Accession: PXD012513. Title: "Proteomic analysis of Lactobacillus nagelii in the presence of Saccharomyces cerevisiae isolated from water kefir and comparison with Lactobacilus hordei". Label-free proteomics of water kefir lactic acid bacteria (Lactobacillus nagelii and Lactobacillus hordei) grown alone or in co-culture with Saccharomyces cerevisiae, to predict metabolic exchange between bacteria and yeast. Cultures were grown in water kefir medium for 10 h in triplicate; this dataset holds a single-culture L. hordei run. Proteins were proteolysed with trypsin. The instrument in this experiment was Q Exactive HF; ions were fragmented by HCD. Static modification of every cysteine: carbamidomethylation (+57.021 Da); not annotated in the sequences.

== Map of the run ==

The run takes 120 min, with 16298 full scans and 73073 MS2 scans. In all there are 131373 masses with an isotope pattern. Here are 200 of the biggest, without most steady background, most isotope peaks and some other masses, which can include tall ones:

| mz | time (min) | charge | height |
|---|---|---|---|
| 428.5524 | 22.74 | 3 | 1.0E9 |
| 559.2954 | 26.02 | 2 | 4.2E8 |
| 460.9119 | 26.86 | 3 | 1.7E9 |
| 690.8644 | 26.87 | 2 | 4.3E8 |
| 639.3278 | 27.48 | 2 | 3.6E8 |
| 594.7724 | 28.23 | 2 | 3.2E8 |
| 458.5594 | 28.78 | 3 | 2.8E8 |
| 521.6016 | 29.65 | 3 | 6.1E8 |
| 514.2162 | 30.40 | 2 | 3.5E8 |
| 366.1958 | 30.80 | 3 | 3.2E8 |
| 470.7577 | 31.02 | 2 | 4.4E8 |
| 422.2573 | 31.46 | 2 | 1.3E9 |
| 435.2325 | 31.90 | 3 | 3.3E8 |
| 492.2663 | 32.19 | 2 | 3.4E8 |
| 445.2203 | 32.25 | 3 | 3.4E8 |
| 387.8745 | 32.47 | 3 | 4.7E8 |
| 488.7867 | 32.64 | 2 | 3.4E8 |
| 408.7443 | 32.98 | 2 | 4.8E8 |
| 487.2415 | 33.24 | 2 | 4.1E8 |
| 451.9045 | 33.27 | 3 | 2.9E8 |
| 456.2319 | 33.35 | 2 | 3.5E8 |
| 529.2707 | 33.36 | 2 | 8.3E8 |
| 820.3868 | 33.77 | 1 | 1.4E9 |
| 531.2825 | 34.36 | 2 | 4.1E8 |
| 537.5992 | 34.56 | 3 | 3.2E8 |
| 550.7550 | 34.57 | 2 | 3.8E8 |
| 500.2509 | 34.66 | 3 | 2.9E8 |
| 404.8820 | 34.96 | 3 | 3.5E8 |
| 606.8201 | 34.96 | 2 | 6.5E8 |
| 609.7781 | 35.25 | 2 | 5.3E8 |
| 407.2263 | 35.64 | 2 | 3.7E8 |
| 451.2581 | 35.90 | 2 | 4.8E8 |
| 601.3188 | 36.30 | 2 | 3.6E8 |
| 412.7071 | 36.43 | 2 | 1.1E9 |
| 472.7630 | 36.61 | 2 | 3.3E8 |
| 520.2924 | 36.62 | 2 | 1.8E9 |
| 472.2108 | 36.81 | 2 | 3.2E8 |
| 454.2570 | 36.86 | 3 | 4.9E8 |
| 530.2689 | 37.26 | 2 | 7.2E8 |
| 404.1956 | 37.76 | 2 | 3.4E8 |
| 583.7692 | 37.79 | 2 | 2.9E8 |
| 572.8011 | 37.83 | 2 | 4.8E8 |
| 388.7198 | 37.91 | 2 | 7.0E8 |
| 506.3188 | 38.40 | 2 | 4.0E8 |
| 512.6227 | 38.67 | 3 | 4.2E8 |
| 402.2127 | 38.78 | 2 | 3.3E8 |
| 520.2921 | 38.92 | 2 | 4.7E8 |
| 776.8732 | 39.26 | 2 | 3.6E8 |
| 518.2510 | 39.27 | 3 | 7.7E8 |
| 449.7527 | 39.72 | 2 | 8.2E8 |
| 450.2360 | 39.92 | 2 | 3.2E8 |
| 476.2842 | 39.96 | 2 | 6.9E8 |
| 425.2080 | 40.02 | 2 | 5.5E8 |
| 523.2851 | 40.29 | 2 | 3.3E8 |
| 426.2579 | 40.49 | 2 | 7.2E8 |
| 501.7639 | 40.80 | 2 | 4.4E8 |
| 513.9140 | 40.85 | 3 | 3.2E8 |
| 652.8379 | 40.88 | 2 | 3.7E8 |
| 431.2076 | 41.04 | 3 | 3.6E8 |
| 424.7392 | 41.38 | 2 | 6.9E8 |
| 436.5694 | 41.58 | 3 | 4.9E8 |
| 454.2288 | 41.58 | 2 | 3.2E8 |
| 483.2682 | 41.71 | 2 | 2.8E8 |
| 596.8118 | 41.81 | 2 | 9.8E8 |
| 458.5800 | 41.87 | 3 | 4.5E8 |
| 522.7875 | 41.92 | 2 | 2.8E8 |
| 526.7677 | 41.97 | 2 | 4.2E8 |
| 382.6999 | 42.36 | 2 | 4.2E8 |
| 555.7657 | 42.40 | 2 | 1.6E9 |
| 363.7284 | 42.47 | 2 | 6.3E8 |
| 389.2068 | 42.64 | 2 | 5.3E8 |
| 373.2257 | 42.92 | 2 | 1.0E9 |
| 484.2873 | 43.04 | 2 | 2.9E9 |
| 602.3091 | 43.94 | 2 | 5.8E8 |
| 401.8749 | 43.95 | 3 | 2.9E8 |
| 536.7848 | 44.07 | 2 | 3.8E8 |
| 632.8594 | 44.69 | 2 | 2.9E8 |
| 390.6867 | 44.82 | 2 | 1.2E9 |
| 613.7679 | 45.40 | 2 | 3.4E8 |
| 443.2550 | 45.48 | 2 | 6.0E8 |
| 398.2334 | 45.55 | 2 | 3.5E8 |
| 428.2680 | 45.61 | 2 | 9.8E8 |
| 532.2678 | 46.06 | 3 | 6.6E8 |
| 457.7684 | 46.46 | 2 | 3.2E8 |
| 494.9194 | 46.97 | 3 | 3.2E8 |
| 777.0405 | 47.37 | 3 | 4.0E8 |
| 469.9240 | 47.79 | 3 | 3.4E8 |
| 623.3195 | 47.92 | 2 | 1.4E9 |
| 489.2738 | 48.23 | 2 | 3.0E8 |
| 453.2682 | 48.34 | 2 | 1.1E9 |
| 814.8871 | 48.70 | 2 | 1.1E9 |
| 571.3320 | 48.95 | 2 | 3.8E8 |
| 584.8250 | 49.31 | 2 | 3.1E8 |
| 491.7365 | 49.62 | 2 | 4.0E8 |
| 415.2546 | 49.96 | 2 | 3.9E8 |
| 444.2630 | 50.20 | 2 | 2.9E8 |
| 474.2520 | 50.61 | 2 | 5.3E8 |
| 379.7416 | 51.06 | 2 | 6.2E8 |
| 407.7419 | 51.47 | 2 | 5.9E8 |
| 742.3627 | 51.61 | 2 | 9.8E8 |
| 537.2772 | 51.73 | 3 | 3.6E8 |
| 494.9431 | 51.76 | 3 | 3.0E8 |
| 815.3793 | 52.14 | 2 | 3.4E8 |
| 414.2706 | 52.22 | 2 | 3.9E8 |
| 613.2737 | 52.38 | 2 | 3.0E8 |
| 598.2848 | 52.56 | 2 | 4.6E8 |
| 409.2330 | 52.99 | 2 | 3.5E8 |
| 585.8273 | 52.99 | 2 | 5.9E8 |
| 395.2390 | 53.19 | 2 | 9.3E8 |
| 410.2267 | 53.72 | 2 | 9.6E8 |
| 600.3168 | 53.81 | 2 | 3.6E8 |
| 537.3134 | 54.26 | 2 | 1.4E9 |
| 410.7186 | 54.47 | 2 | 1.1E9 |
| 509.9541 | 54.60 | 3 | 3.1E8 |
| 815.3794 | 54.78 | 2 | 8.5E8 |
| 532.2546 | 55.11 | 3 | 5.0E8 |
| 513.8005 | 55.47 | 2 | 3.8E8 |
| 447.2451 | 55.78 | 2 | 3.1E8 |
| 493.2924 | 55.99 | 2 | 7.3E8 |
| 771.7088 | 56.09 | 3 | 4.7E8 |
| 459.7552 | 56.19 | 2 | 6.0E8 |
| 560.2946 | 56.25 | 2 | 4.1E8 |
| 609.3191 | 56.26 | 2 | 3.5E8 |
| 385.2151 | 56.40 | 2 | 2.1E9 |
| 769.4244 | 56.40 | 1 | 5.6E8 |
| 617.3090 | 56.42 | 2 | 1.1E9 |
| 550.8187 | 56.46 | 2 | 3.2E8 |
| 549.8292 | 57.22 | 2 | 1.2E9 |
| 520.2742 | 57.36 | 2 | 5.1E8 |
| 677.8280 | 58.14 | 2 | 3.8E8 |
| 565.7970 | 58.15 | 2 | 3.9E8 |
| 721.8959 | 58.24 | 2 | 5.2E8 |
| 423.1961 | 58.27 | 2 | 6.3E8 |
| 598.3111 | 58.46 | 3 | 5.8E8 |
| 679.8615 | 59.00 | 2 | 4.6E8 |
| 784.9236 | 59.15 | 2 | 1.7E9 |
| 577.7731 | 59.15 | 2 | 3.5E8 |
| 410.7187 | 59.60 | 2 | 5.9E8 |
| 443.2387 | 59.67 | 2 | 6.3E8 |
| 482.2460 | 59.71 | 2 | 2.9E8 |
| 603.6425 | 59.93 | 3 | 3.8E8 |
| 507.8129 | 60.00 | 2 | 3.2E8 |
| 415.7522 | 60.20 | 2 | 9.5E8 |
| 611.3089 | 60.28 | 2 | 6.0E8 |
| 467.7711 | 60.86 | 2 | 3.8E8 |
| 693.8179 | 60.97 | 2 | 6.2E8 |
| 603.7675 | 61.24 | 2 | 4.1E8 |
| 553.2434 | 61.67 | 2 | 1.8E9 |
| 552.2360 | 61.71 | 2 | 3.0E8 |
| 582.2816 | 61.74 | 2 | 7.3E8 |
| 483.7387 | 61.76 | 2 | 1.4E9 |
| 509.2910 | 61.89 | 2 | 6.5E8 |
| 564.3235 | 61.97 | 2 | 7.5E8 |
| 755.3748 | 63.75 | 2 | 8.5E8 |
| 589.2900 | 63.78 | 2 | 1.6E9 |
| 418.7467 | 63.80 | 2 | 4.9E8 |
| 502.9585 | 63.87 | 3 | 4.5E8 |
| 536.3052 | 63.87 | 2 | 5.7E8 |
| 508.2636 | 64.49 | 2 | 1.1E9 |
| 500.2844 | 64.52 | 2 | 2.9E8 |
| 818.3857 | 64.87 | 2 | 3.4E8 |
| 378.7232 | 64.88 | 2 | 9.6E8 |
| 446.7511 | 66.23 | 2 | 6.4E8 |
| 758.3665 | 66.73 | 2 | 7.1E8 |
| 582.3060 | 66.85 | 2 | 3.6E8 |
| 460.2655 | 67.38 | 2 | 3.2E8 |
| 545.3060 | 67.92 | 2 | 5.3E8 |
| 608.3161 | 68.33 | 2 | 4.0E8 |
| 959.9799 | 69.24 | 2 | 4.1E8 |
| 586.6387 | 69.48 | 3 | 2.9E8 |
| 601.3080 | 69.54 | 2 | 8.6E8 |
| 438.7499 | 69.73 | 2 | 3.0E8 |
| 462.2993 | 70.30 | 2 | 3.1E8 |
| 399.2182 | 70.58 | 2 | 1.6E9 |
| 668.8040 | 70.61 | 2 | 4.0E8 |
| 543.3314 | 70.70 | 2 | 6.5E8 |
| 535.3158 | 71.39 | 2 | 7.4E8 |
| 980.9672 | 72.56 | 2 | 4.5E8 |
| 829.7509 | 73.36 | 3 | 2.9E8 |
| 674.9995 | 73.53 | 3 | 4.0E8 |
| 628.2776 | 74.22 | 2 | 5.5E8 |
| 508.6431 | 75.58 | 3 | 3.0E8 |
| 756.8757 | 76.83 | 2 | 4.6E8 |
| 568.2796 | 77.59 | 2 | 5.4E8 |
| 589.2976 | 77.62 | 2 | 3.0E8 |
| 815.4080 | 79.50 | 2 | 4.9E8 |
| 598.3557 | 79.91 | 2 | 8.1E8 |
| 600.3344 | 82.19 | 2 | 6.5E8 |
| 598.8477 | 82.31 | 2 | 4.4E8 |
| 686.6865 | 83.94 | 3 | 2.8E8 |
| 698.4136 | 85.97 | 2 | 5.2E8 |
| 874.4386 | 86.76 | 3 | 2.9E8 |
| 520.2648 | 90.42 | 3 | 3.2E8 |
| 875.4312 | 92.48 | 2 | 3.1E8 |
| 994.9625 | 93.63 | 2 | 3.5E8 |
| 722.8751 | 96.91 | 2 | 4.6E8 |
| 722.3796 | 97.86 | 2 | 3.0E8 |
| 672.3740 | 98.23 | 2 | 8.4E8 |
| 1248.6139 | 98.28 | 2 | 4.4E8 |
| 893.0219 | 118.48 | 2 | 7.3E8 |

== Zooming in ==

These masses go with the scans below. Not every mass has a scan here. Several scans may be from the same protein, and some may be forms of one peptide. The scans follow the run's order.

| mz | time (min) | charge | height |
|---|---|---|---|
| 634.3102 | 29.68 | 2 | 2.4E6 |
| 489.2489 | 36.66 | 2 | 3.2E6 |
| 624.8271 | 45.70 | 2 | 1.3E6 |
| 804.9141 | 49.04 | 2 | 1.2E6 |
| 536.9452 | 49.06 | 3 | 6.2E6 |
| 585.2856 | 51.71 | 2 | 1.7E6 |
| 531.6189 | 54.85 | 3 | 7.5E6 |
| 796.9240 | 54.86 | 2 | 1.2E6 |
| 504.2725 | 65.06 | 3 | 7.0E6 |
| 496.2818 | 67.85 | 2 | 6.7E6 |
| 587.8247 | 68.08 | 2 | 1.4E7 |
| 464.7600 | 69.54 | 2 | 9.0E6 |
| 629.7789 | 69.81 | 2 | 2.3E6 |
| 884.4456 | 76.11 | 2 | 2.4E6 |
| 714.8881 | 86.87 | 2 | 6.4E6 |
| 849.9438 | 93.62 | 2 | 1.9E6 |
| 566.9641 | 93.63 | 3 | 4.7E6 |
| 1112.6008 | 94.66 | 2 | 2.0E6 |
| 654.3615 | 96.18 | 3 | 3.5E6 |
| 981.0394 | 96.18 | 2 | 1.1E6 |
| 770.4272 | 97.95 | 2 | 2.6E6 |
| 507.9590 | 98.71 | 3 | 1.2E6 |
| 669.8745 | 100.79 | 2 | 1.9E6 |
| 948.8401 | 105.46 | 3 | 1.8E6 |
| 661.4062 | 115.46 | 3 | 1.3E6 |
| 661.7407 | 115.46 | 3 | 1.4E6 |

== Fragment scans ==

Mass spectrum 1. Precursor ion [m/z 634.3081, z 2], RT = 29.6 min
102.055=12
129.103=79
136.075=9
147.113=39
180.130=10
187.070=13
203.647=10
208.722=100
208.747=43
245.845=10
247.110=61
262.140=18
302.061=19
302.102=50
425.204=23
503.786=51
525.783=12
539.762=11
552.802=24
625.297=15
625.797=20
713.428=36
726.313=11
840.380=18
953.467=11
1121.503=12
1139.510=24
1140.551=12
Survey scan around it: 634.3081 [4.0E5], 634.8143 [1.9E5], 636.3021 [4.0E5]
Peptide matches:
1) KGELSQAEYDK - 90%
From: 5-methyltetrahydropteroyltriglutamate--homocysteine methyltransferase (metE, A0A3S6QP31, Liquorilactobacillus hordei)
Marked peaks:
immonium E 102.055
y1-H2O 129.103
immonium Y 136.075
y1 147.113
y2 262.140
y3 425.204
precursor-H2O++ 625.297
precursor-NH3++ 625.797
y7 840.380
y8 953.467
b10 1121.503
y10 1139.510

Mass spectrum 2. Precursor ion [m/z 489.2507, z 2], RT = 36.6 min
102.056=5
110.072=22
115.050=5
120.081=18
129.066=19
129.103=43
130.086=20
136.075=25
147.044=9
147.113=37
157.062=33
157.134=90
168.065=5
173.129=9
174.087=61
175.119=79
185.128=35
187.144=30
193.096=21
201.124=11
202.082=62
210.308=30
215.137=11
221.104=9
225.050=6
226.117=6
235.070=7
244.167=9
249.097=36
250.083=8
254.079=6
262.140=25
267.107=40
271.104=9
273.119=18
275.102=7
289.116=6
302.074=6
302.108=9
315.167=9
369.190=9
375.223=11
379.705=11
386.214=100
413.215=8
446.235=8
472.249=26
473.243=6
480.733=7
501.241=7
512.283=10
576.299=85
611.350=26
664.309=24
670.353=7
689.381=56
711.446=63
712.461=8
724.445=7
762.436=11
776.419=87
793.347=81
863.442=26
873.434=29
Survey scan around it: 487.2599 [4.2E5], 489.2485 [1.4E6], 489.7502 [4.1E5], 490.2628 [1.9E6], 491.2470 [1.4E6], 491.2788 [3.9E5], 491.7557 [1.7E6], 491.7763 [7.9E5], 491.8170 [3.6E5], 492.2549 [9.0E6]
Peptide matches:
1) NSSLSNLDK - 99%
From: 5-methyltetrahydropteroyltriglutamate--homocysteine methyltransferase (metE, A0A3S6QP31, Liquorilactobacillus hordei)
Marked peaks:
y1-H2O 129.103
y1-NH3 130.086
y1 147.113
a2 174.087
b2 202.082
y2 262.140
b3-H2O 271.104
b3 289.116
internal LSN 315.167
y3 375.223
y7-H2O++ 379.705
precursor-NH3++ 480.733
y5 576.299
y6 689.381
y7 776.419
y8 863.442
Likely co-fragmented peptide: AIEYDPNR (2+, m/z 489.24): y1 175.119, b2 185.128, y3 386.214, y4 501.241, y5 664.309, y6 793.347

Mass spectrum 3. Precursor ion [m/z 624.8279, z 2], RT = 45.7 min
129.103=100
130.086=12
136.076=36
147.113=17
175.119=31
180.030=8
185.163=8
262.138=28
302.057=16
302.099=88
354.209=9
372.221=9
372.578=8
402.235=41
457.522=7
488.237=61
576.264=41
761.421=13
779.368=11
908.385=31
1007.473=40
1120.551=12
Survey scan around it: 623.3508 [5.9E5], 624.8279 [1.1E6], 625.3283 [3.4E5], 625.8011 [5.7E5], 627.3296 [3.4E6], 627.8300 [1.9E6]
Peptide matches:
1) KLVESGFPEDK - 99%
From: 5-methyltetrahydropteroyltriglutamate--homocysteine methyltransferase (metE, A0A3S6QP31, Liquorilactobacillus hordei)
Marked peaks:
y1-H2O 129.103
y1-NH3 130.086
y1 147.113
y2 262.138
y4 488.237
b7 761.421
y7 779.368
y8 908.385
y9 1007.473
y10 1120.551

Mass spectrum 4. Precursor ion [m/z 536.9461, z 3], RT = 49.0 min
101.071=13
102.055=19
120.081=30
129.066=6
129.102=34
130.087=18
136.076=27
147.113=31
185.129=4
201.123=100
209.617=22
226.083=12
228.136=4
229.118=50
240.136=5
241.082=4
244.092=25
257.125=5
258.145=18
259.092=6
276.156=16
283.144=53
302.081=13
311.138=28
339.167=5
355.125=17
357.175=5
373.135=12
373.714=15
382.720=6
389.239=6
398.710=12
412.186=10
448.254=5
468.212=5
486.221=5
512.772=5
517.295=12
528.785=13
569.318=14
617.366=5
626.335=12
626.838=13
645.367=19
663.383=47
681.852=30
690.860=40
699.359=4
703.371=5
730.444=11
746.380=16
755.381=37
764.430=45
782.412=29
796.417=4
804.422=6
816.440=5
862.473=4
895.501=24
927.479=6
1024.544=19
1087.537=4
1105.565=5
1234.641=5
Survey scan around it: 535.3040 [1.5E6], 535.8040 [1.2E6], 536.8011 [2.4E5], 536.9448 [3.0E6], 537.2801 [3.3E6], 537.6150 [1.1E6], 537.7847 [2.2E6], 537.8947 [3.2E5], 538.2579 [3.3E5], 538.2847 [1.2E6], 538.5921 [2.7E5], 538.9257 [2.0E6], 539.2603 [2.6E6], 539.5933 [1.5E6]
Peptide matches:
1) VEENLELHQQIEK - 99%
From: 5-methyltetrahydropteroyltriglutamate--homocysteine methyltransferase (metE, A0A3S6QP31, Liquorilactobacillus hordei)
Marked peaks:
immonium Q 101.071
immonium E 102.055
y1-H2O 129.102
y1-NH3 130.087
y1 147.113
a2 201.123
internal EN-H2O 226.083
internal NL 228.136
b2 229.118
internal EE-H2O 241.082
internal EN 244.092
internal QQ 257.125
y2-H2O 258.145
internal EE 259.092
y2 276.156
internal ENL-H2O 339.167
internal EEN-H2O 355.125
internal ENL 357.175
internal EEN 373.135
y3 389.239
y7++ 448.254
internal EENL 486.221
y8++ 512.772
y4 517.295
y9++ 569.318
y10++ 626.335
y10++ iso1 626.838
y11-H2O++ 681.852
y11++ 690.860
y12-H2O++ 746.380
y12++ 755.381
y6 782.412
y7 895.501
y8 1024.544
y10-NH3 1234.641

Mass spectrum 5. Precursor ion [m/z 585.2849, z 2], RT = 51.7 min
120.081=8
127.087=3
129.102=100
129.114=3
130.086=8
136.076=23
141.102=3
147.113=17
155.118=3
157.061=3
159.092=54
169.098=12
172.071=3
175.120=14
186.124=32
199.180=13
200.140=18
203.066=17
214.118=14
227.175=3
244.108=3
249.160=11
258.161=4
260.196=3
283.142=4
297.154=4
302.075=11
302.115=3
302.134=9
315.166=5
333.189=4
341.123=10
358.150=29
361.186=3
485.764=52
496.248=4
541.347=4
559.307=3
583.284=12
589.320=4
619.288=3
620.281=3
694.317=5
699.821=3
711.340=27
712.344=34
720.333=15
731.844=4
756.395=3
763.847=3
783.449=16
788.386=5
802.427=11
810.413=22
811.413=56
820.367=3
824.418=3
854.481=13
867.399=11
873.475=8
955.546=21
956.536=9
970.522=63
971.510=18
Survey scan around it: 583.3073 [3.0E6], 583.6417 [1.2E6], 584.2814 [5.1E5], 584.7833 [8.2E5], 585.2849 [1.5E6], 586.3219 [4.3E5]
Peptide matches:
1) NGWVQSYGTR isolated at M+2 - 99%
From: 5-methyltetrahydropteroyltriglutamate--homocysteine methyltransferase (metE, A0A3S6QP31, Liquorilactobacillus hordei)
Marked peaks:
immonium R 129.114
immonium Y 136.076
immonium W 159.092
b2 172.071
y1 175.120
y2-H2O 258.161
y5-H2O++ 283.142
internal VQS-H2O 297.154
internal VQS 315.166
y3 333.189
b3-NH3 341.123
b3 358.150
y4 496.248
y5 583.284
y6-NH3 694.317
y6 711.340
y6 iso1 712.344
y7 810.413
y7 iso1 811.413

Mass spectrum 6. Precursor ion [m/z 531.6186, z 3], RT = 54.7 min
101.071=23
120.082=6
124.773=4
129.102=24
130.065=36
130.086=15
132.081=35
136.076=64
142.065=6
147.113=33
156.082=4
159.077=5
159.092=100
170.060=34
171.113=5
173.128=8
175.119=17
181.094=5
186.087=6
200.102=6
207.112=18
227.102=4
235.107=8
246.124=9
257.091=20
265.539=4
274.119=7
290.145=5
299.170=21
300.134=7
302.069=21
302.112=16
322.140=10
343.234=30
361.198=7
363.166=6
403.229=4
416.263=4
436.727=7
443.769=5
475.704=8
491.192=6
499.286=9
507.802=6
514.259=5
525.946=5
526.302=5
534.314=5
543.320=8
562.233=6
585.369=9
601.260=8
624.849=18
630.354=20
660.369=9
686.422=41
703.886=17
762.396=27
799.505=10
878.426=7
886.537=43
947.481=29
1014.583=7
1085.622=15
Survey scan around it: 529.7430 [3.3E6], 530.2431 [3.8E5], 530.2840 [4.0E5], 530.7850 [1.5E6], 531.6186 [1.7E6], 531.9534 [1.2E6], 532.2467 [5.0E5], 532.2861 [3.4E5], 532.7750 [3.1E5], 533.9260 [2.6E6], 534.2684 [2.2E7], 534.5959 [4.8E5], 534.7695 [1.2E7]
Peptide matches:
1) WSAYAQSLTNKPVK - 99%
From: 5-methyltetrahydropteroyltriglutamate--homocysteine methyltransferase (metE, A0A3S6QP31, Liquorilactobacillus hordei)
Marked peaks:
immonium Q 101.071
y1-H2O 129.102
y1-NH3 130.086
immonium Y 136.076
y1 147.113
internal SA 159.077
immonium W 159.092
internal AQ 200.102
internal AY-CO 207.112
internal AY 235.107
a2 246.124
b2 274.119
internal SAY 322.140
y3 343.234
internal YAQ 363.166
y8++ 443.769
y9-NH3++ 499.286
y9++ 507.802
precursor-NH3+++ 525.946
y10-H2O++ 534.314
y10++ 543.320
y5 585.369
y11++ 624.849
y12++ 660.369
y6 686.422
y13++ 703.886
y7 799.505
y8 886.537
y10 1085.622

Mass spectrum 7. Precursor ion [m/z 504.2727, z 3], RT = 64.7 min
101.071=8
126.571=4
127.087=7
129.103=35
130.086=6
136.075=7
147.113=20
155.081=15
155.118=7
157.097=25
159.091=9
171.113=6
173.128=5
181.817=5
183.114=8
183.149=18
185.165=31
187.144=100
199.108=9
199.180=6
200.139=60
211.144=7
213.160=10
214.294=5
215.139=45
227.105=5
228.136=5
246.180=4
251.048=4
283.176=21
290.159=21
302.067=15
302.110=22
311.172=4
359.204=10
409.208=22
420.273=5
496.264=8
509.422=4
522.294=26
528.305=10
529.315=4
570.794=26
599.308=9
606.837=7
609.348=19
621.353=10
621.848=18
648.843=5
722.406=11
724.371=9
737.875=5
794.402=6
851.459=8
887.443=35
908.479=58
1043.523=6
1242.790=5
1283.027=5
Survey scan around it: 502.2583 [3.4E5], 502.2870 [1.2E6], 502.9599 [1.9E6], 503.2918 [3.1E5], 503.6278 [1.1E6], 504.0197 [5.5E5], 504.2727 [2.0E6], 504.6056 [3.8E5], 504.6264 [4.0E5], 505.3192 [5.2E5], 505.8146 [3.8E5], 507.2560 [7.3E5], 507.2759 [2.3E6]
Peptide matches:
1) TLVGPGVYDIHSPR - 99%
From: 5-methyltetrahydropteroyltriglutamate--homocysteine methyltransferase (metE, A0A3S6QP31, Liquorilactobacillus hordei)
Marked peaks:
immonium Y 136.075
a2 187.144
b2 215.139
internal VGPG 311.172
y3 359.204
y4 496.264
y10++ 570.794
y11++ 599.308
y5 609.348
y12++ 648.843
y6 724.371
y7 887.443
y9 1043.523

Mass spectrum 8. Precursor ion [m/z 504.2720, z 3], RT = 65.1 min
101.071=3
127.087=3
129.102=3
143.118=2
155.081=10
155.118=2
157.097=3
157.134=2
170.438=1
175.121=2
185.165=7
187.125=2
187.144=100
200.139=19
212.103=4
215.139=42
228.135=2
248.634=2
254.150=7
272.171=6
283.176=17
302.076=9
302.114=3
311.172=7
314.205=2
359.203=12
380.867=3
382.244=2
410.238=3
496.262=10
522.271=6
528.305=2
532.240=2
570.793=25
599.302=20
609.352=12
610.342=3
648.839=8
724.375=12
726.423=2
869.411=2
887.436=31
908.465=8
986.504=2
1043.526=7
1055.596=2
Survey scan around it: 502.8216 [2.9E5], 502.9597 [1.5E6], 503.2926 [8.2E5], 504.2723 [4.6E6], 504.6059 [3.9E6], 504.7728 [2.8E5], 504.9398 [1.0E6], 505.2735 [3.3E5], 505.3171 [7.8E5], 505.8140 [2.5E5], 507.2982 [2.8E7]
The same precursor as scan 7 and at about the same time. Recurring here: scan 7's y4, y5, y6, y7, y9, y10++, y11++ and y12++.
Peptide matches:
1) TLVGPGVYDIHSPR - 99%
From: 5-methyltetrahydropteroyltriglutamate--homocysteine methyltransferase (metE, A0A3S6QP31, Liquorilactobacillus hordei)
Marked peaks:
internal GP-CO 127.087
internal VG-CO 129.102
internal GP 155.081
internal VG 157.097
y1 175.121
a2 187.144
internal GPG 212.103
b2 215.139
y4++ 248.634
internal VGP 254.150
y2 272.171
internal VGPG 311.172
b3 314.205
y3 359.203
y4 496.262
y9++ 522.271
internal PGVYD 532.240
y10++ 570.793
y11++ 599.302
y5 609.352
y12++ 648.839
y6 724.375
y7 887.436
y8 986.504
y9 1043.526

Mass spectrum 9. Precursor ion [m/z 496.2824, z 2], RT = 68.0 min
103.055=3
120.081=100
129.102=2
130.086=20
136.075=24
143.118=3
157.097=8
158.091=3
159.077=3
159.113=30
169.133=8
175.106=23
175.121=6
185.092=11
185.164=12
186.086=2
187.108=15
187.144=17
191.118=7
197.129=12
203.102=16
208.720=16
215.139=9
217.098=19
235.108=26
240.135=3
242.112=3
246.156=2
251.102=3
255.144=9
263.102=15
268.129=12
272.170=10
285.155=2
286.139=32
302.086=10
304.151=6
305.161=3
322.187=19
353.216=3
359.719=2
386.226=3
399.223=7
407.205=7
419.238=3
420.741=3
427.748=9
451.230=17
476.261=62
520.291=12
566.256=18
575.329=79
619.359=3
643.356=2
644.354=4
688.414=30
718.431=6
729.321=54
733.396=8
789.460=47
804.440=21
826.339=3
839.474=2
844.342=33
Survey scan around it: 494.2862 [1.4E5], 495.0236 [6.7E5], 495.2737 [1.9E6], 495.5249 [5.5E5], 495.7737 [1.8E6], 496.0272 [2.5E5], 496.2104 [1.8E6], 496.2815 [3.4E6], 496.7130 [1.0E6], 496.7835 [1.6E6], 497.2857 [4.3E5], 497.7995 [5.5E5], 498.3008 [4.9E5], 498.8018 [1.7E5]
Peptide matches:
1) TTTIVGFPR - 99%
From: 5-methyltetrahydropteroyltriglutamate--homocysteine methyltransferase (metE, A0A3S6QP31, Liquorilactobacillus hordei)
Marked peaks:
immonium F 120.081
internal VG-CO 129.102
internal VG 157.097
y1-NH3 158.091
a2 175.106
y1 175.121
b2-H2O 185.092
internal TI-CO 187.144
internal TI-H2O 197.129
b2 203.102
internal TI 215.139
y2-NH3 255.144
y2 272.170
b3-H2O 286.139
b3 304.151
y7-H2O++ 386.226
b4-H2O 399.223
y3 419.238
y4 476.261
y5 575.329
y6 688.414
y7 789.460
Likely co-fragmented peptide: FDYDEFR (2+, m/z 496.21): b2 263.102, y2 322.187, y3 451.230, y4 566.256, y5 729.321, y6 844.342

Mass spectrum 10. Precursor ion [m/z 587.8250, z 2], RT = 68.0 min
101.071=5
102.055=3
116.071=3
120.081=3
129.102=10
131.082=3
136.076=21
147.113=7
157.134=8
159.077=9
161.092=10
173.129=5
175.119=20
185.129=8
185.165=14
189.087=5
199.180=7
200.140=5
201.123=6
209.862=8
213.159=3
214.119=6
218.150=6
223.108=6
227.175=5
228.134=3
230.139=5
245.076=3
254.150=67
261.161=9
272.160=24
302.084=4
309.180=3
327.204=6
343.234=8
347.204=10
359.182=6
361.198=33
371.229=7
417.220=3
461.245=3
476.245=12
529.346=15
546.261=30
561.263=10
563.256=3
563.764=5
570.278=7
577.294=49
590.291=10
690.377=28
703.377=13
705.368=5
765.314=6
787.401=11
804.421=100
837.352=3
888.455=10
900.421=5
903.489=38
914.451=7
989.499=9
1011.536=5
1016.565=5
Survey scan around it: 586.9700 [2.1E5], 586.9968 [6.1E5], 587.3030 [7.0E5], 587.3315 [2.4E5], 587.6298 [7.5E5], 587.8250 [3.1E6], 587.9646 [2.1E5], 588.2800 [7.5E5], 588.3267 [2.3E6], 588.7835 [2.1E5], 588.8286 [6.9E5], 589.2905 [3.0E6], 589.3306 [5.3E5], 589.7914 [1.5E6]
Peptide matches:
1) ASLVNLTEATR - 99%
From: 5-methyltetrahydropteroyltriglutamate--homocysteine methyltransferase (metE, A0A3S6QP31, Liquorilactobacillus hordei)
Marked peaks:
immonium E 102.055
a2 131.082
b2 159.077
internal SL-CO 173.129
y1 175.119
internal LV-CO 185.165
internal NL-CO 200.140
internal SL 201.123
internal LV 213.159
internal VN 214.119
internal NL 228.134
b3-H2O 254.150
b3 272.160
internal LVN 327.204
a4 343.234
y3 347.204
b4 371.229
y4 476.245
y5 577.294
y6 690.377
y7-NH3 787.401
y7 804.421
y8 903.489
y9 1016.565

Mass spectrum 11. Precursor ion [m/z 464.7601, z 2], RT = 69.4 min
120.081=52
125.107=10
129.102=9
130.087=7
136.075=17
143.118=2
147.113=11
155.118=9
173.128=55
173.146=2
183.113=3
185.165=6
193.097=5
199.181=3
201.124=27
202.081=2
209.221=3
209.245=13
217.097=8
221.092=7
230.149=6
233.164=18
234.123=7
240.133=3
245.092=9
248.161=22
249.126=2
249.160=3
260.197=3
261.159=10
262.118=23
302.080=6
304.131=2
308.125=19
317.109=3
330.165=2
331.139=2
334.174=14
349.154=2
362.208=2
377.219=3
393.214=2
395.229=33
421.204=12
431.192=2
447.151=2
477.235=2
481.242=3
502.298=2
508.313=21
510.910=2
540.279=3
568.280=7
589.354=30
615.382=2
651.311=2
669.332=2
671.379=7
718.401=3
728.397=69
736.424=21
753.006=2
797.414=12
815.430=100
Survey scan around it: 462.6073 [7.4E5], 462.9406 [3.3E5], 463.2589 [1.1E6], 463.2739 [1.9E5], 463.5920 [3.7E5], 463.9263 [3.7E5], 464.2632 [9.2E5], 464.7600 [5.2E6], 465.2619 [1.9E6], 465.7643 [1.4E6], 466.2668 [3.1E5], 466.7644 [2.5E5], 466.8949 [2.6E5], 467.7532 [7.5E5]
Peptide matches:
1) LSGYLFTK - 99%
From: 5-methyltetrahydropteroyltriglutamate--homocysteine methyltransferase (metE, A0A3S6QP31, Liquorilactobacillus hordei)
Marked peaks:
immonium F 120.081
y1-H2O 129.102
y1-NH3 130.087
immonium Y 136.075
y1 147.113
a2 173.128
b2-H2O 183.113
internal GY-CO 193.097
b2 201.124
internal GY 221.092
a3 230.149
internal LF-CO 233.164
b3-H2O 240.133
y2 248.161
internal FT 249.126
internal LF 261.159
internal SGY 308.125
internal GYL 334.174
internal LFT 362.208
y3-H2O 377.219
a4 393.214
y3 395.229
b4 421.204
internal GYLF 481.242
y4 508.313
y5 671.379
y6 728.397
y7-H2O 797.414
y7 815.430

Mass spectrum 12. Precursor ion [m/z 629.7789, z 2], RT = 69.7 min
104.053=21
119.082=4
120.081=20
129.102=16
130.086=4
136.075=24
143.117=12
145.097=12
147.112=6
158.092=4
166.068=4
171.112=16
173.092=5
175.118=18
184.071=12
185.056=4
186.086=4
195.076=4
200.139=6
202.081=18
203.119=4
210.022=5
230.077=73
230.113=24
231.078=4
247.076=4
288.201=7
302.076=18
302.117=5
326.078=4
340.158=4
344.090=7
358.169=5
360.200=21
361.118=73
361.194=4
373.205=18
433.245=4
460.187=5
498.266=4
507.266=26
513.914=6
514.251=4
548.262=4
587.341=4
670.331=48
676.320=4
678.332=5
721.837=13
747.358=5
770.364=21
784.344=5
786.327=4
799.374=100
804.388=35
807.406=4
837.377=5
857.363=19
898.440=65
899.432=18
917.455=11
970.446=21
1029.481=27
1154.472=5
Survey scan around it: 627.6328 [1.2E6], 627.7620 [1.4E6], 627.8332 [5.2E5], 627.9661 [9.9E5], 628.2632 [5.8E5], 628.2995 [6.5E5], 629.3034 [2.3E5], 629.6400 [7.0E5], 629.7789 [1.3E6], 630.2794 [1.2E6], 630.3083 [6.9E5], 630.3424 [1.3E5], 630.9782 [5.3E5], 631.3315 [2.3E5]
Peptide matches:
1) NDMVEYFGQR - 99%
From: 5-methyltetrahydropteroyltriglutamate--homocysteine methyltransferase (metE, A0A3S6QP31, Liquorilactobacillus hordei)
Marked peaks:
immonium M 104.053
immonium F 120.081
immonium Y 136.075
y1-NH3 158.092
y1 175.118
internal GQ 186.086
a2 202.081
b2 230.077
b2 iso1 231.078
internal DM 247.076
b3-NH3 344.090
y3 360.200
b3 361.118
b4 460.187
y4 507.266
y5 670.331
y6 799.374
y7 898.440
y8 1029.481
Likely co-fragmented peptide: KDDTYYALLGAQDANTK (3+, m/z 629.64): y1 147.112, b6 786.327, y8 804.388, b7 857.363, b8 970.446

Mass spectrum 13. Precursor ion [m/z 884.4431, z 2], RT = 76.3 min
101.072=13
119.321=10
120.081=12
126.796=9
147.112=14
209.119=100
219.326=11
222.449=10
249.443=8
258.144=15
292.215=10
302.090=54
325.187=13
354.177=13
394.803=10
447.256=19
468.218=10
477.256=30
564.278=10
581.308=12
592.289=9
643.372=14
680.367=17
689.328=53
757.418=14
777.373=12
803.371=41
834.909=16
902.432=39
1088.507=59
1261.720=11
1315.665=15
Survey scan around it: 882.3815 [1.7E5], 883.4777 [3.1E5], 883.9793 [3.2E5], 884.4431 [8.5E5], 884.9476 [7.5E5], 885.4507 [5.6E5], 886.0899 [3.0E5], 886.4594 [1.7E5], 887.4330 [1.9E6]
Peptide matches:
1) VPQQNIWVNPDCGLK - 99%
From: 5-methyltetrahydropteroyltriglutamate--homocysteine methyltransferase (metE, A0A3S6QP31, Liquorilactobacillus hordei)
Marked peaks:
immonium Q 101.072
y1 147.112
b3 325.187
internal PQQ 354.177
internal PQQN 468.218
y4 477.256
y10-H2O++ 592.289
b6 680.367
y6 689.328
y13-H2O++ 777.373
y7 803.371
y14++ 834.909
y8 902.432
y9 1088.507
y11 1315.665

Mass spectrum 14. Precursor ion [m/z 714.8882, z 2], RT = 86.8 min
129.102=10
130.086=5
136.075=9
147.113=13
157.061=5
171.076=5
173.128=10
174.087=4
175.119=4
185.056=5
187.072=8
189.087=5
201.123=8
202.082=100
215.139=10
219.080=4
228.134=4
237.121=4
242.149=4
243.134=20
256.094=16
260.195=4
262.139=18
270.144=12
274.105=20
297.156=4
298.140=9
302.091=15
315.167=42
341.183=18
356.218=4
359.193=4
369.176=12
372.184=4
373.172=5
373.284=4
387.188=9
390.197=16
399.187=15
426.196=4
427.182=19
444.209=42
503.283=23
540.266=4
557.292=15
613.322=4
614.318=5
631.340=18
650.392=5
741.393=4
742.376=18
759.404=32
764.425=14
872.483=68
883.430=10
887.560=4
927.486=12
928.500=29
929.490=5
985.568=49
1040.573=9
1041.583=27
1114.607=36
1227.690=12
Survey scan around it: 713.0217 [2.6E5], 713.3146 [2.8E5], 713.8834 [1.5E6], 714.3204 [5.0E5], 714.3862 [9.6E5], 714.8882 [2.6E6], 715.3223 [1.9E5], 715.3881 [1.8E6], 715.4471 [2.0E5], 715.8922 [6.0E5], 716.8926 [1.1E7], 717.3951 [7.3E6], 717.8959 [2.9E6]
Peptide matches:
1) SNLEILQQLQDK - 99%
From: 5-methyltetrahydropteroyltriglutamate--homocysteine methyltransferase (metE, A0A3S6QP31, Liquorilactobacillus hordei)
Marked peaks:
y1-H2O 129.102
y1-NH3 130.086
y1 147.113
a2 174.087
b2-NH3 185.056
b2 202.082
internal LE-CO 215.139
internal NL 228.134
internal LQ 242.149
internal LE 243.134
y2 262.139
b3-H2O 297.156
b3-NH3 298.140
b3 315.167
internal LEI 356.218
y3-H2O 372.184
y3-NH3 373.172
y3 390.197
b4-H2O 426.196
b4-NH3 427.182
b4 444.209
y4 503.283
b5-NH3 540.266
b5 557.292
y5-NH3 614.318
y5 631.340
y6-H2O 741.393
y6-NH3 742.376
y6 759.404
y7 872.483
y8 985.568
y9 1114.607
y10 1227.690

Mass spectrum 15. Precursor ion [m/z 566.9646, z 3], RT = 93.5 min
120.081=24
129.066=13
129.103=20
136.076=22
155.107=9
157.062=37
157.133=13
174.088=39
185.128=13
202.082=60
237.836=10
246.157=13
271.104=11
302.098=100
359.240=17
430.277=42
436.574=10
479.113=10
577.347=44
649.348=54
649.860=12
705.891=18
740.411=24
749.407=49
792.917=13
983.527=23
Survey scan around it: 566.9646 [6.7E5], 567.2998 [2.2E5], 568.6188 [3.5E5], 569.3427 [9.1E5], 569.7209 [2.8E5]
Peptide matches:
1) NSSLSNLDKYFALAR - 99%
From: 5-methyltetrahydropteroyltriglutamate--homocysteine methyltransferase (metE, A0A3S6QP31, Liquorilactobacillus hordei)
Marked peaks:
immonium F 120.081
immonium Y 136.076
internal AL-CO 157.133
a2 174.088
internal AL 185.128
b2 202.082
y2 246.157
b3-H2O 271.104
y3 359.240
y4 430.277
y5 577.347
y11++ 649.348
y12++ 705.891
y6 740.411
y13++ 749.407
y14++ 792.917
y8 983.527

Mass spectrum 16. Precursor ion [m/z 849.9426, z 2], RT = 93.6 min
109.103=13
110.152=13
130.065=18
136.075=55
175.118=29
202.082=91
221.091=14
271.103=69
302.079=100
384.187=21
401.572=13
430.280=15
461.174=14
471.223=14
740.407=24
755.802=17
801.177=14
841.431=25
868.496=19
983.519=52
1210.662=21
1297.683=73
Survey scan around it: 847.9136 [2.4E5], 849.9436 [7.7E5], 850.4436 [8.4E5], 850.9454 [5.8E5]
The same neutral mass as scan 15, at another charge and at about the same time. The peaks in common include scan 15's b2, y4, y6 and y8.
Peptide matches:
1) NSSLSNLDKYFALAR - 99%
From: 5-methyltetrahydropteroyltriglutamate--homocysteine methyltransferase (metE, A0A3S6QP31, Liquorilactobacillus hordei)
Marked peaks:
immonium Y 136.075
y1 175.118
b2 202.082
b3-H2O 271.103
b4-H2O 384.187
y4 430.280
b5-H2O 471.223
y6 740.407
precursor-NH3++ 841.431
y7 868.496
y8 983.519
y10 1210.662
y11 1297.683

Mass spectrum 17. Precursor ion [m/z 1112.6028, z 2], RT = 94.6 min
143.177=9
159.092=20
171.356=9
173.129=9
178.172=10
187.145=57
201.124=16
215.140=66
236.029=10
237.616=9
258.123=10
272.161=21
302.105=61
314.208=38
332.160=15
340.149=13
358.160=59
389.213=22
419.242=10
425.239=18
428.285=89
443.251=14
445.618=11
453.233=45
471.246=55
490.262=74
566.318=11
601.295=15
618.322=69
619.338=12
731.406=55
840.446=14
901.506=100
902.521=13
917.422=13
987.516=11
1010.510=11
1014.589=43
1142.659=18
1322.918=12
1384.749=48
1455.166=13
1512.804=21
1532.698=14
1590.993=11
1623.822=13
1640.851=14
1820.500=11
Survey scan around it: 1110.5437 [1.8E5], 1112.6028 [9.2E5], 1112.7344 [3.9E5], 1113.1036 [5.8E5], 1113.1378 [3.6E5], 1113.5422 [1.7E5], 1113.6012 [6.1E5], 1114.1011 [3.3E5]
Peptide matches:
1) ELDLLQQNQQLGLLQTNQK - 99%
From: 5-methyltetrahydropteroyltriglutamate--homocysteine methyltransferase (metE, A0A3S6QP31, Liquorilactobacillus hordei)
Marked peaks:
a2 215.140
b3-H2O 340.149
b3 358.160
y3 389.213
a4 443.251
b4-H2O 453.233
b4 471.246
y4 490.262
b5-H2O 566.318
y5-NH3 601.295
y5 618.322
y6 731.406
b7 840.446
y8 901.506
y9 1014.589
y10 1142.659
y12 1384.749
y13 1512.804
y14-NH3 1623.822
y14 1640.851

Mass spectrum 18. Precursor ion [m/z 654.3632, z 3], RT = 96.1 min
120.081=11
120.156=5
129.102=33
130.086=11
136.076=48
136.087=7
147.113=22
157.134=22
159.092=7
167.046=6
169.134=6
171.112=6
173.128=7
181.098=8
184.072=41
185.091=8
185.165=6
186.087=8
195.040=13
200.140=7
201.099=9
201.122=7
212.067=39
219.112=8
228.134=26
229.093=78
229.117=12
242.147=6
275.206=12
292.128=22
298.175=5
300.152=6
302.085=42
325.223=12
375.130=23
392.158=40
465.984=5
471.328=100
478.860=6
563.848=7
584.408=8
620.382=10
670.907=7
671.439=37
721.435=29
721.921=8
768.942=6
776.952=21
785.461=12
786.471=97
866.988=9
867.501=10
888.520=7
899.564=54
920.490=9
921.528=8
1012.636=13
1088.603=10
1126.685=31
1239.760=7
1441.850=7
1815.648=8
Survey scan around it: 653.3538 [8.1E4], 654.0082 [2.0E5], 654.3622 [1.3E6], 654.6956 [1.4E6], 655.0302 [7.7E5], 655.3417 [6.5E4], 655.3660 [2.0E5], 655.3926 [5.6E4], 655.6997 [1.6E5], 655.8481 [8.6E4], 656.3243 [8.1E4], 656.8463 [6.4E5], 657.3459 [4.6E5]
Peptide matches:
1) NNYQTTLNLLDSLPVKK - 99%
From: 5-methyltetrahydropteroyltriglutamate--homocysteine methyltransferase (metE, A0A3S6QP31, Liquorilactobacillus hordei)
Marked peaks:
y1-H2O 129.102
y1-NH3 130.086
immonium Y 136.076
y1 147.113
internal SL-CO 173.128
internal LN-CO 200.140
a2 201.099
internal SL 201.122
b2-NH3 212.067
internal LN 228.134
b2 229.093
internal LD 229.117
y2 275.206
internal YQ 292.128
internal SLP 298.175
internal PVK 325.223
b3-NH3 375.130
b3 392.158
y4 471.328
y10++ 563.848
y5 584.408
y11++ 620.382
y12++ 670.907
y6 671.439
y13++ 721.435
y14-NH3++ 776.952
y14++ 785.461
y7 786.471
y15++ 866.988
y8 899.564
y9 1012.636
y10 1126.685
y11 1239.760
y13 1441.850

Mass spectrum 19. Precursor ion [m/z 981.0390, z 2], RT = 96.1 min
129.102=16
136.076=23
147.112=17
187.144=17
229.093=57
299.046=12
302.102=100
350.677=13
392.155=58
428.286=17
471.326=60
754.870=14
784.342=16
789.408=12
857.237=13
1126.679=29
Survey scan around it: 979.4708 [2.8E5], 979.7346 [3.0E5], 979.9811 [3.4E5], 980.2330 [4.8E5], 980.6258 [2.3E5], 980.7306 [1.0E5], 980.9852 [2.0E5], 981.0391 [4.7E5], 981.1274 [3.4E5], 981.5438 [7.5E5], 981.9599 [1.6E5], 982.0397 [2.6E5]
The same neutral mass as scan 18, at another charge and at about the same time. Recurring here: scan 18's b2, b3, y1, y4 and y10.
Peptide matches:
1) NNYQTTLNLLDSLPVKK - 90%
From: 5-methyltetrahydropteroyltriglutamate--homocysteine methyltransferase (metE, A0A3S6QP31, Liquorilactobacillus hordei)
Marked peaks:
y1-H2O 129.102
immonium Y 136.076
y1 147.112
b2 229.093
b3 392.155
y4 471.326
y10 1126.679

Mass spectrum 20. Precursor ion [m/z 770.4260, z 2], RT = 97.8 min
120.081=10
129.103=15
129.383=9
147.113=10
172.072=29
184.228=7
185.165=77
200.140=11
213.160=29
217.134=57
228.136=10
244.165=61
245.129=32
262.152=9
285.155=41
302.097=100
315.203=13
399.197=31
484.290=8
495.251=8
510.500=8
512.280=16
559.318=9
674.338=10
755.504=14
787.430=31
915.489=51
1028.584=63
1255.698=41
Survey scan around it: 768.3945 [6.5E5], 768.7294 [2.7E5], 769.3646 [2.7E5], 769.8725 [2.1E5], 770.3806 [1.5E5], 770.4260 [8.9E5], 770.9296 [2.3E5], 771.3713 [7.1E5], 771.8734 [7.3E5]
Peptide matches:
1) NGINIIQIDEAALR - 99%
From: 5-methyltetrahydropteroyltriglutamate--homocysteine methyltransferase (metE, A0A3S6QP31, Liquorilactobacillus hordei)
Marked peaks:
b2 172.072
internal IN-CO 200.140
internal IN 228.136
b3 285.155
b4 399.197
a5 484.290
b5-NH3 495.251
b5 512.280
y5 559.318
y6 674.338
y7 787.430
y8 915.489
y9 1028.584
y11 1255.698

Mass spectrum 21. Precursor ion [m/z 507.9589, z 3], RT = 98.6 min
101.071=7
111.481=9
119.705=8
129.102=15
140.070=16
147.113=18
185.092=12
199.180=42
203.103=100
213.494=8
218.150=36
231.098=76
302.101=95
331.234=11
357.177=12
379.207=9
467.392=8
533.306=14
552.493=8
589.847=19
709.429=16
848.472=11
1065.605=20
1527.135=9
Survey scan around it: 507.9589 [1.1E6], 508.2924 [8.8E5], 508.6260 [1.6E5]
Peptide matches:
1) TEIINELHQILAK - 99%
From: 5-methyltetrahydropteroyltriglutamate--homocysteine methyltransferase (metE, A0A3S6QP31, Liquorilactobacillus hordei)
Marked peaks:
immonium Q 101.071
y1-H2O 129.102
y1 147.113
a2 203.103
y2 218.150
b2 231.098
y3 331.234
internal INE 357.177
internal LHQ 379.207
y9++ 533.306
y10++ 589.847
y6 709.429
y9 1065.605

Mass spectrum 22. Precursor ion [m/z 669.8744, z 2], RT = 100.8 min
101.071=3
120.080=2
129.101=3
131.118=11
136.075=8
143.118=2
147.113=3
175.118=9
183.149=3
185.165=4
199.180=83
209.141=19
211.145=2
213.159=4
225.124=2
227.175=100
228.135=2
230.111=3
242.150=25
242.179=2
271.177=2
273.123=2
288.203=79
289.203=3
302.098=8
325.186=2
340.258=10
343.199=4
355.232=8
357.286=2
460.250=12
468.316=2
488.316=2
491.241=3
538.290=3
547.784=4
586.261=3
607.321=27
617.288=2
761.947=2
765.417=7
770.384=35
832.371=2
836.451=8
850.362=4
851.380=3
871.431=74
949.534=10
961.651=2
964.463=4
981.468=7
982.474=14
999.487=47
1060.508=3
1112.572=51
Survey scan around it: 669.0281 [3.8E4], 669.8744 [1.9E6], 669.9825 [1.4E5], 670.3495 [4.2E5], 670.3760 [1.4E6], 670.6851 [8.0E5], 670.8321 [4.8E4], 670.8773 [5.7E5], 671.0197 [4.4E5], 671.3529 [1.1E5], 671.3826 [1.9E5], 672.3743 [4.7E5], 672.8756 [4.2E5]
Peptide matches:
1) ILLQTYFGDIR - 99%
From: 5-methyltetrahydropteroyltriglutamate--homocysteine methyltransferase (metE, A0A3S6QP31, Liquorilactobacillus hordei)
Marked peaks:
immonium Q 101.071
immonium F 120.080
immonium Y 136.075
y1 175.118
a2 199.180
b2 227.175
internal QT 230.111
internal LQ 242.150
y2-NH3 271.177
y2 288.203
internal LQT-H2O 325.186
b3 340.258
internal LQT 343.199
internal LLQ 355.232
y4 460.250
b4 468.316
y8-H2O++ 491.241
y9-H2O++ 547.784
y5 607.321
y6 770.384
y7 871.431
y8-H2O 981.468
y8 999.487
y9 1112.572
Likely co-fragmented peptide: GYEHVYTPILANLDLYK (3+, m/z 670.35): y1 147.113, y4 538.290, b5 586.261, y6 765.417, y7 836.451, y8 949.534, b9 1060.508

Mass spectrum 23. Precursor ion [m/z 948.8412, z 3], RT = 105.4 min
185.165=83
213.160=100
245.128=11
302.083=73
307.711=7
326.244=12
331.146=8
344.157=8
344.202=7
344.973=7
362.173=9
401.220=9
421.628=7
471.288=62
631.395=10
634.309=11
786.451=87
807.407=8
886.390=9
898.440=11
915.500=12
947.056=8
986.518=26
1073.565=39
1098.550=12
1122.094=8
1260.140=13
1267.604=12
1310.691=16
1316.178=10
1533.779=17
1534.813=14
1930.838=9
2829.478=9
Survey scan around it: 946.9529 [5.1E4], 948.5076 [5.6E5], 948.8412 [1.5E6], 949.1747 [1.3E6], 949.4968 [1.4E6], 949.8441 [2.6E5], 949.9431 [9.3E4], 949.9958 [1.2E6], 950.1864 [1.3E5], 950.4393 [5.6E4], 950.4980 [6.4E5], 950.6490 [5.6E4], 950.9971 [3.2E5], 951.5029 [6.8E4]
Peptide matches:
1) IVLSTSCSLLHVPYTVSAEPFAPNIK isolated at M+1 - 90%
From: 5-methyltetrahydropteroyltriglutamate--homocysteine methyltransferase (metE, A0A3S6QP31, Liquorilactobacillus hordei)
Marked peaks:
a2 185.165
b2 213.160
internal PF 245.128
b3 326.244
internal PYT-H2O 344.157
internal PYT 362.173
y4 471.288
y7 786.451
y8 915.500
y9 986.518
y10 1073.565
y20++ 1122.094
b12 1310.691
y24++ 1316.178
y14 1533.779

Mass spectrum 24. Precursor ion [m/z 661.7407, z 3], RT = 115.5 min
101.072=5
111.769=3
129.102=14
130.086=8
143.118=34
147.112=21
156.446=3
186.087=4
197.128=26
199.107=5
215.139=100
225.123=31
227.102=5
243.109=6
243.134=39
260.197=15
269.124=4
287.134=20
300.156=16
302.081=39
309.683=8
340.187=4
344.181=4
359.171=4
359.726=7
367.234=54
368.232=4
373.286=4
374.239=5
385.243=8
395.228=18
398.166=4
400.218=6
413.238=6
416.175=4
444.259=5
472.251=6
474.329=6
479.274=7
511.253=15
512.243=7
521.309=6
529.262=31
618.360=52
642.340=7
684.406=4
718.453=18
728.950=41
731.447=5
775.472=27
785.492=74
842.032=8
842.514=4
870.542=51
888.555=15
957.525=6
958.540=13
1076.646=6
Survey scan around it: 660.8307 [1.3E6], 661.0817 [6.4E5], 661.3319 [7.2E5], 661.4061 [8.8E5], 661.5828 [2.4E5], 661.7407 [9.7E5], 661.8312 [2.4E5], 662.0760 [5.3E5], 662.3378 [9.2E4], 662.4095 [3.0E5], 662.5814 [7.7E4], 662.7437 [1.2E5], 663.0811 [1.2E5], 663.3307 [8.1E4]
Peptide matches:
1) ELGIITRPTIIGPFTLLK isolated at M+1 - 99%
From: 5-methyltetrahydropteroyltriglutamate--homocysteine methyltransferase (metE, A0A3S6QP31, Liquorilactobacillus hordei)
Marked peaks:
y1-H2O 129.102
y1-NH3 130.086
y1 147.112
internal PT 199.107
a2 215.139
b2-H2O 225.123
b2 243.134
y2 260.197
b3 300.156
y6++ 359.726
y3 373.286
a4 385.243
b4-H2O 395.228
b4 413.238
y4 474.329
y6 718.453
y13++ 728.950
y7 775.472
y14++ 785.492
y15++ 842.032
y16++ 870.542
y8 888.555
b10-H2O 1076.646

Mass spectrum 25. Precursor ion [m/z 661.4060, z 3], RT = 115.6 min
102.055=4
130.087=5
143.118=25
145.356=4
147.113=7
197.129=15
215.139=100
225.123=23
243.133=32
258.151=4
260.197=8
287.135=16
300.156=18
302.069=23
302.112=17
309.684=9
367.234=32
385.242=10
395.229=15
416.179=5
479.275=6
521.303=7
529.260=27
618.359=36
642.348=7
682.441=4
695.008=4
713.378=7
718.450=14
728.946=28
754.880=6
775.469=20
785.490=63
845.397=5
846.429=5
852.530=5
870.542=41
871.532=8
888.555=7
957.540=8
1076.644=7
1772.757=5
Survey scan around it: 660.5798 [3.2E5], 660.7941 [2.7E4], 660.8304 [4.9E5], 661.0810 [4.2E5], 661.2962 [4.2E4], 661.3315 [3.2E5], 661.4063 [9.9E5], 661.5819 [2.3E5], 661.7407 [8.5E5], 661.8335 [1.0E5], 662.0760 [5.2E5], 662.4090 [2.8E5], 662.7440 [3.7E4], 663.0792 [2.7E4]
Peptide matches:
1) ELGIITRPTIIGPFTLLK - 99%
From: 5-methyltetrahydropteroyltriglutamate--homocysteine methyltransferase (metE, A0A3S6QP31, Liquorilactobacillus hordei)
Marked peaks:
a1 102.055
y1-NH3 130.087
y1 147.113
a2 215.139
b2-H2O 225.123
b2 243.133
y2 260.197
b3 300.156
internal GIIT 385.242
b4-H2O 395.229
y6 718.450
y13++ 728.946
y7 775.469
y14++ 785.490
y16++ 870.542
y8-NH3 871.532
y8 888.555
b10-H2O 1076.644

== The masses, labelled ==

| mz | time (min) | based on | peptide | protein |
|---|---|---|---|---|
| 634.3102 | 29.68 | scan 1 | KGELSQAEYDK | metE |
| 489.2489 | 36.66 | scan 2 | NSSLSNLDK | metE |
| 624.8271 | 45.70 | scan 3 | KLVESGFPEDK | metE |
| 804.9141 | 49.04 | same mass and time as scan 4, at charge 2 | VEENLELHQQIEK | metE |
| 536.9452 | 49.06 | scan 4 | VEENLELHQQIEK | metE |
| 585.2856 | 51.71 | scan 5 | NGWVQSYGTR isolated at M+2 | metE |
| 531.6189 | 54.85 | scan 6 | WSAYAQSLTNKPVK | metE |
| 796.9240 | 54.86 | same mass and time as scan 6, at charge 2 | WSAYAQSLTNKPVK | metE |
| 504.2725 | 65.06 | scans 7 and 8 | TLVGPGVYDIHSPR | metE |
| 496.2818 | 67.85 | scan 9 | TTTIVGFPR | metE |
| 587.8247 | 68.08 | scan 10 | ASLVNLTEATR | metE |
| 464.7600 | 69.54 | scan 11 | LSGYLFTK | metE |
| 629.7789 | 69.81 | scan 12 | NDMVEYFGQR | metE |
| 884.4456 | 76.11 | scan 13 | VPQQNIWVNPDCGLK | metE |
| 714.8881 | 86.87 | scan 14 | SNLEILQQLQDK | metE |
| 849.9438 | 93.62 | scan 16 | NSSLSNLDKYFALAR | metE |
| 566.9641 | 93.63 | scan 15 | NSSLSNLDKYFALAR | metE |
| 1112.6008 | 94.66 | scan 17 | ELDLLQQNQQLGLLQTNQK | metE |
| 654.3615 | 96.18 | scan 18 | NNYQTTLNLLDSLPVKK | metE |
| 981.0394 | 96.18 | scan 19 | NNYQTTLNLLDSLPVKK | metE |
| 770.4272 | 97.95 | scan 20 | NGINIIQIDEAALR | metE |
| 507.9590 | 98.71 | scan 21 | TEIINELHQILAK | metE |
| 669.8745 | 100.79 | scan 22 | ILLQTYFGDIR | metE |
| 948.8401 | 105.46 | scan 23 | IVLSTSCSLLHVPYTVSAEPFAPNIK isolated at M+1 | metE |
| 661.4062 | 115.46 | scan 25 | ELGIITRPTIIGPFTLLK | metE |
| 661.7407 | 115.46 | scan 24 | ELGIITRPTIIGPFTLLK isolated at M+1 | metE |

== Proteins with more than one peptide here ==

- Scans 1, 2, 3, 4, 5, 6, 7, 8, 9, 10, 11, 12, 13, 14, 15, 16, 17, 18, 19, 20, 21, 22, 23, 24 and 25: 21 peptides of 5-methyltetrahydropteroyltriglutamate--homocysteine methyltransferase (metE, A0A3S6QP31, Liquorilactobacillus hordei). These scans cover residues 2-10, 84-98, 149-166, 237-247, 273-283, 298-340, 355-373, 380-392, 443-453, 482-509, 530-543, 585-598, 664-675, 679-692, 697-724 and 733-743 of its 756 residues.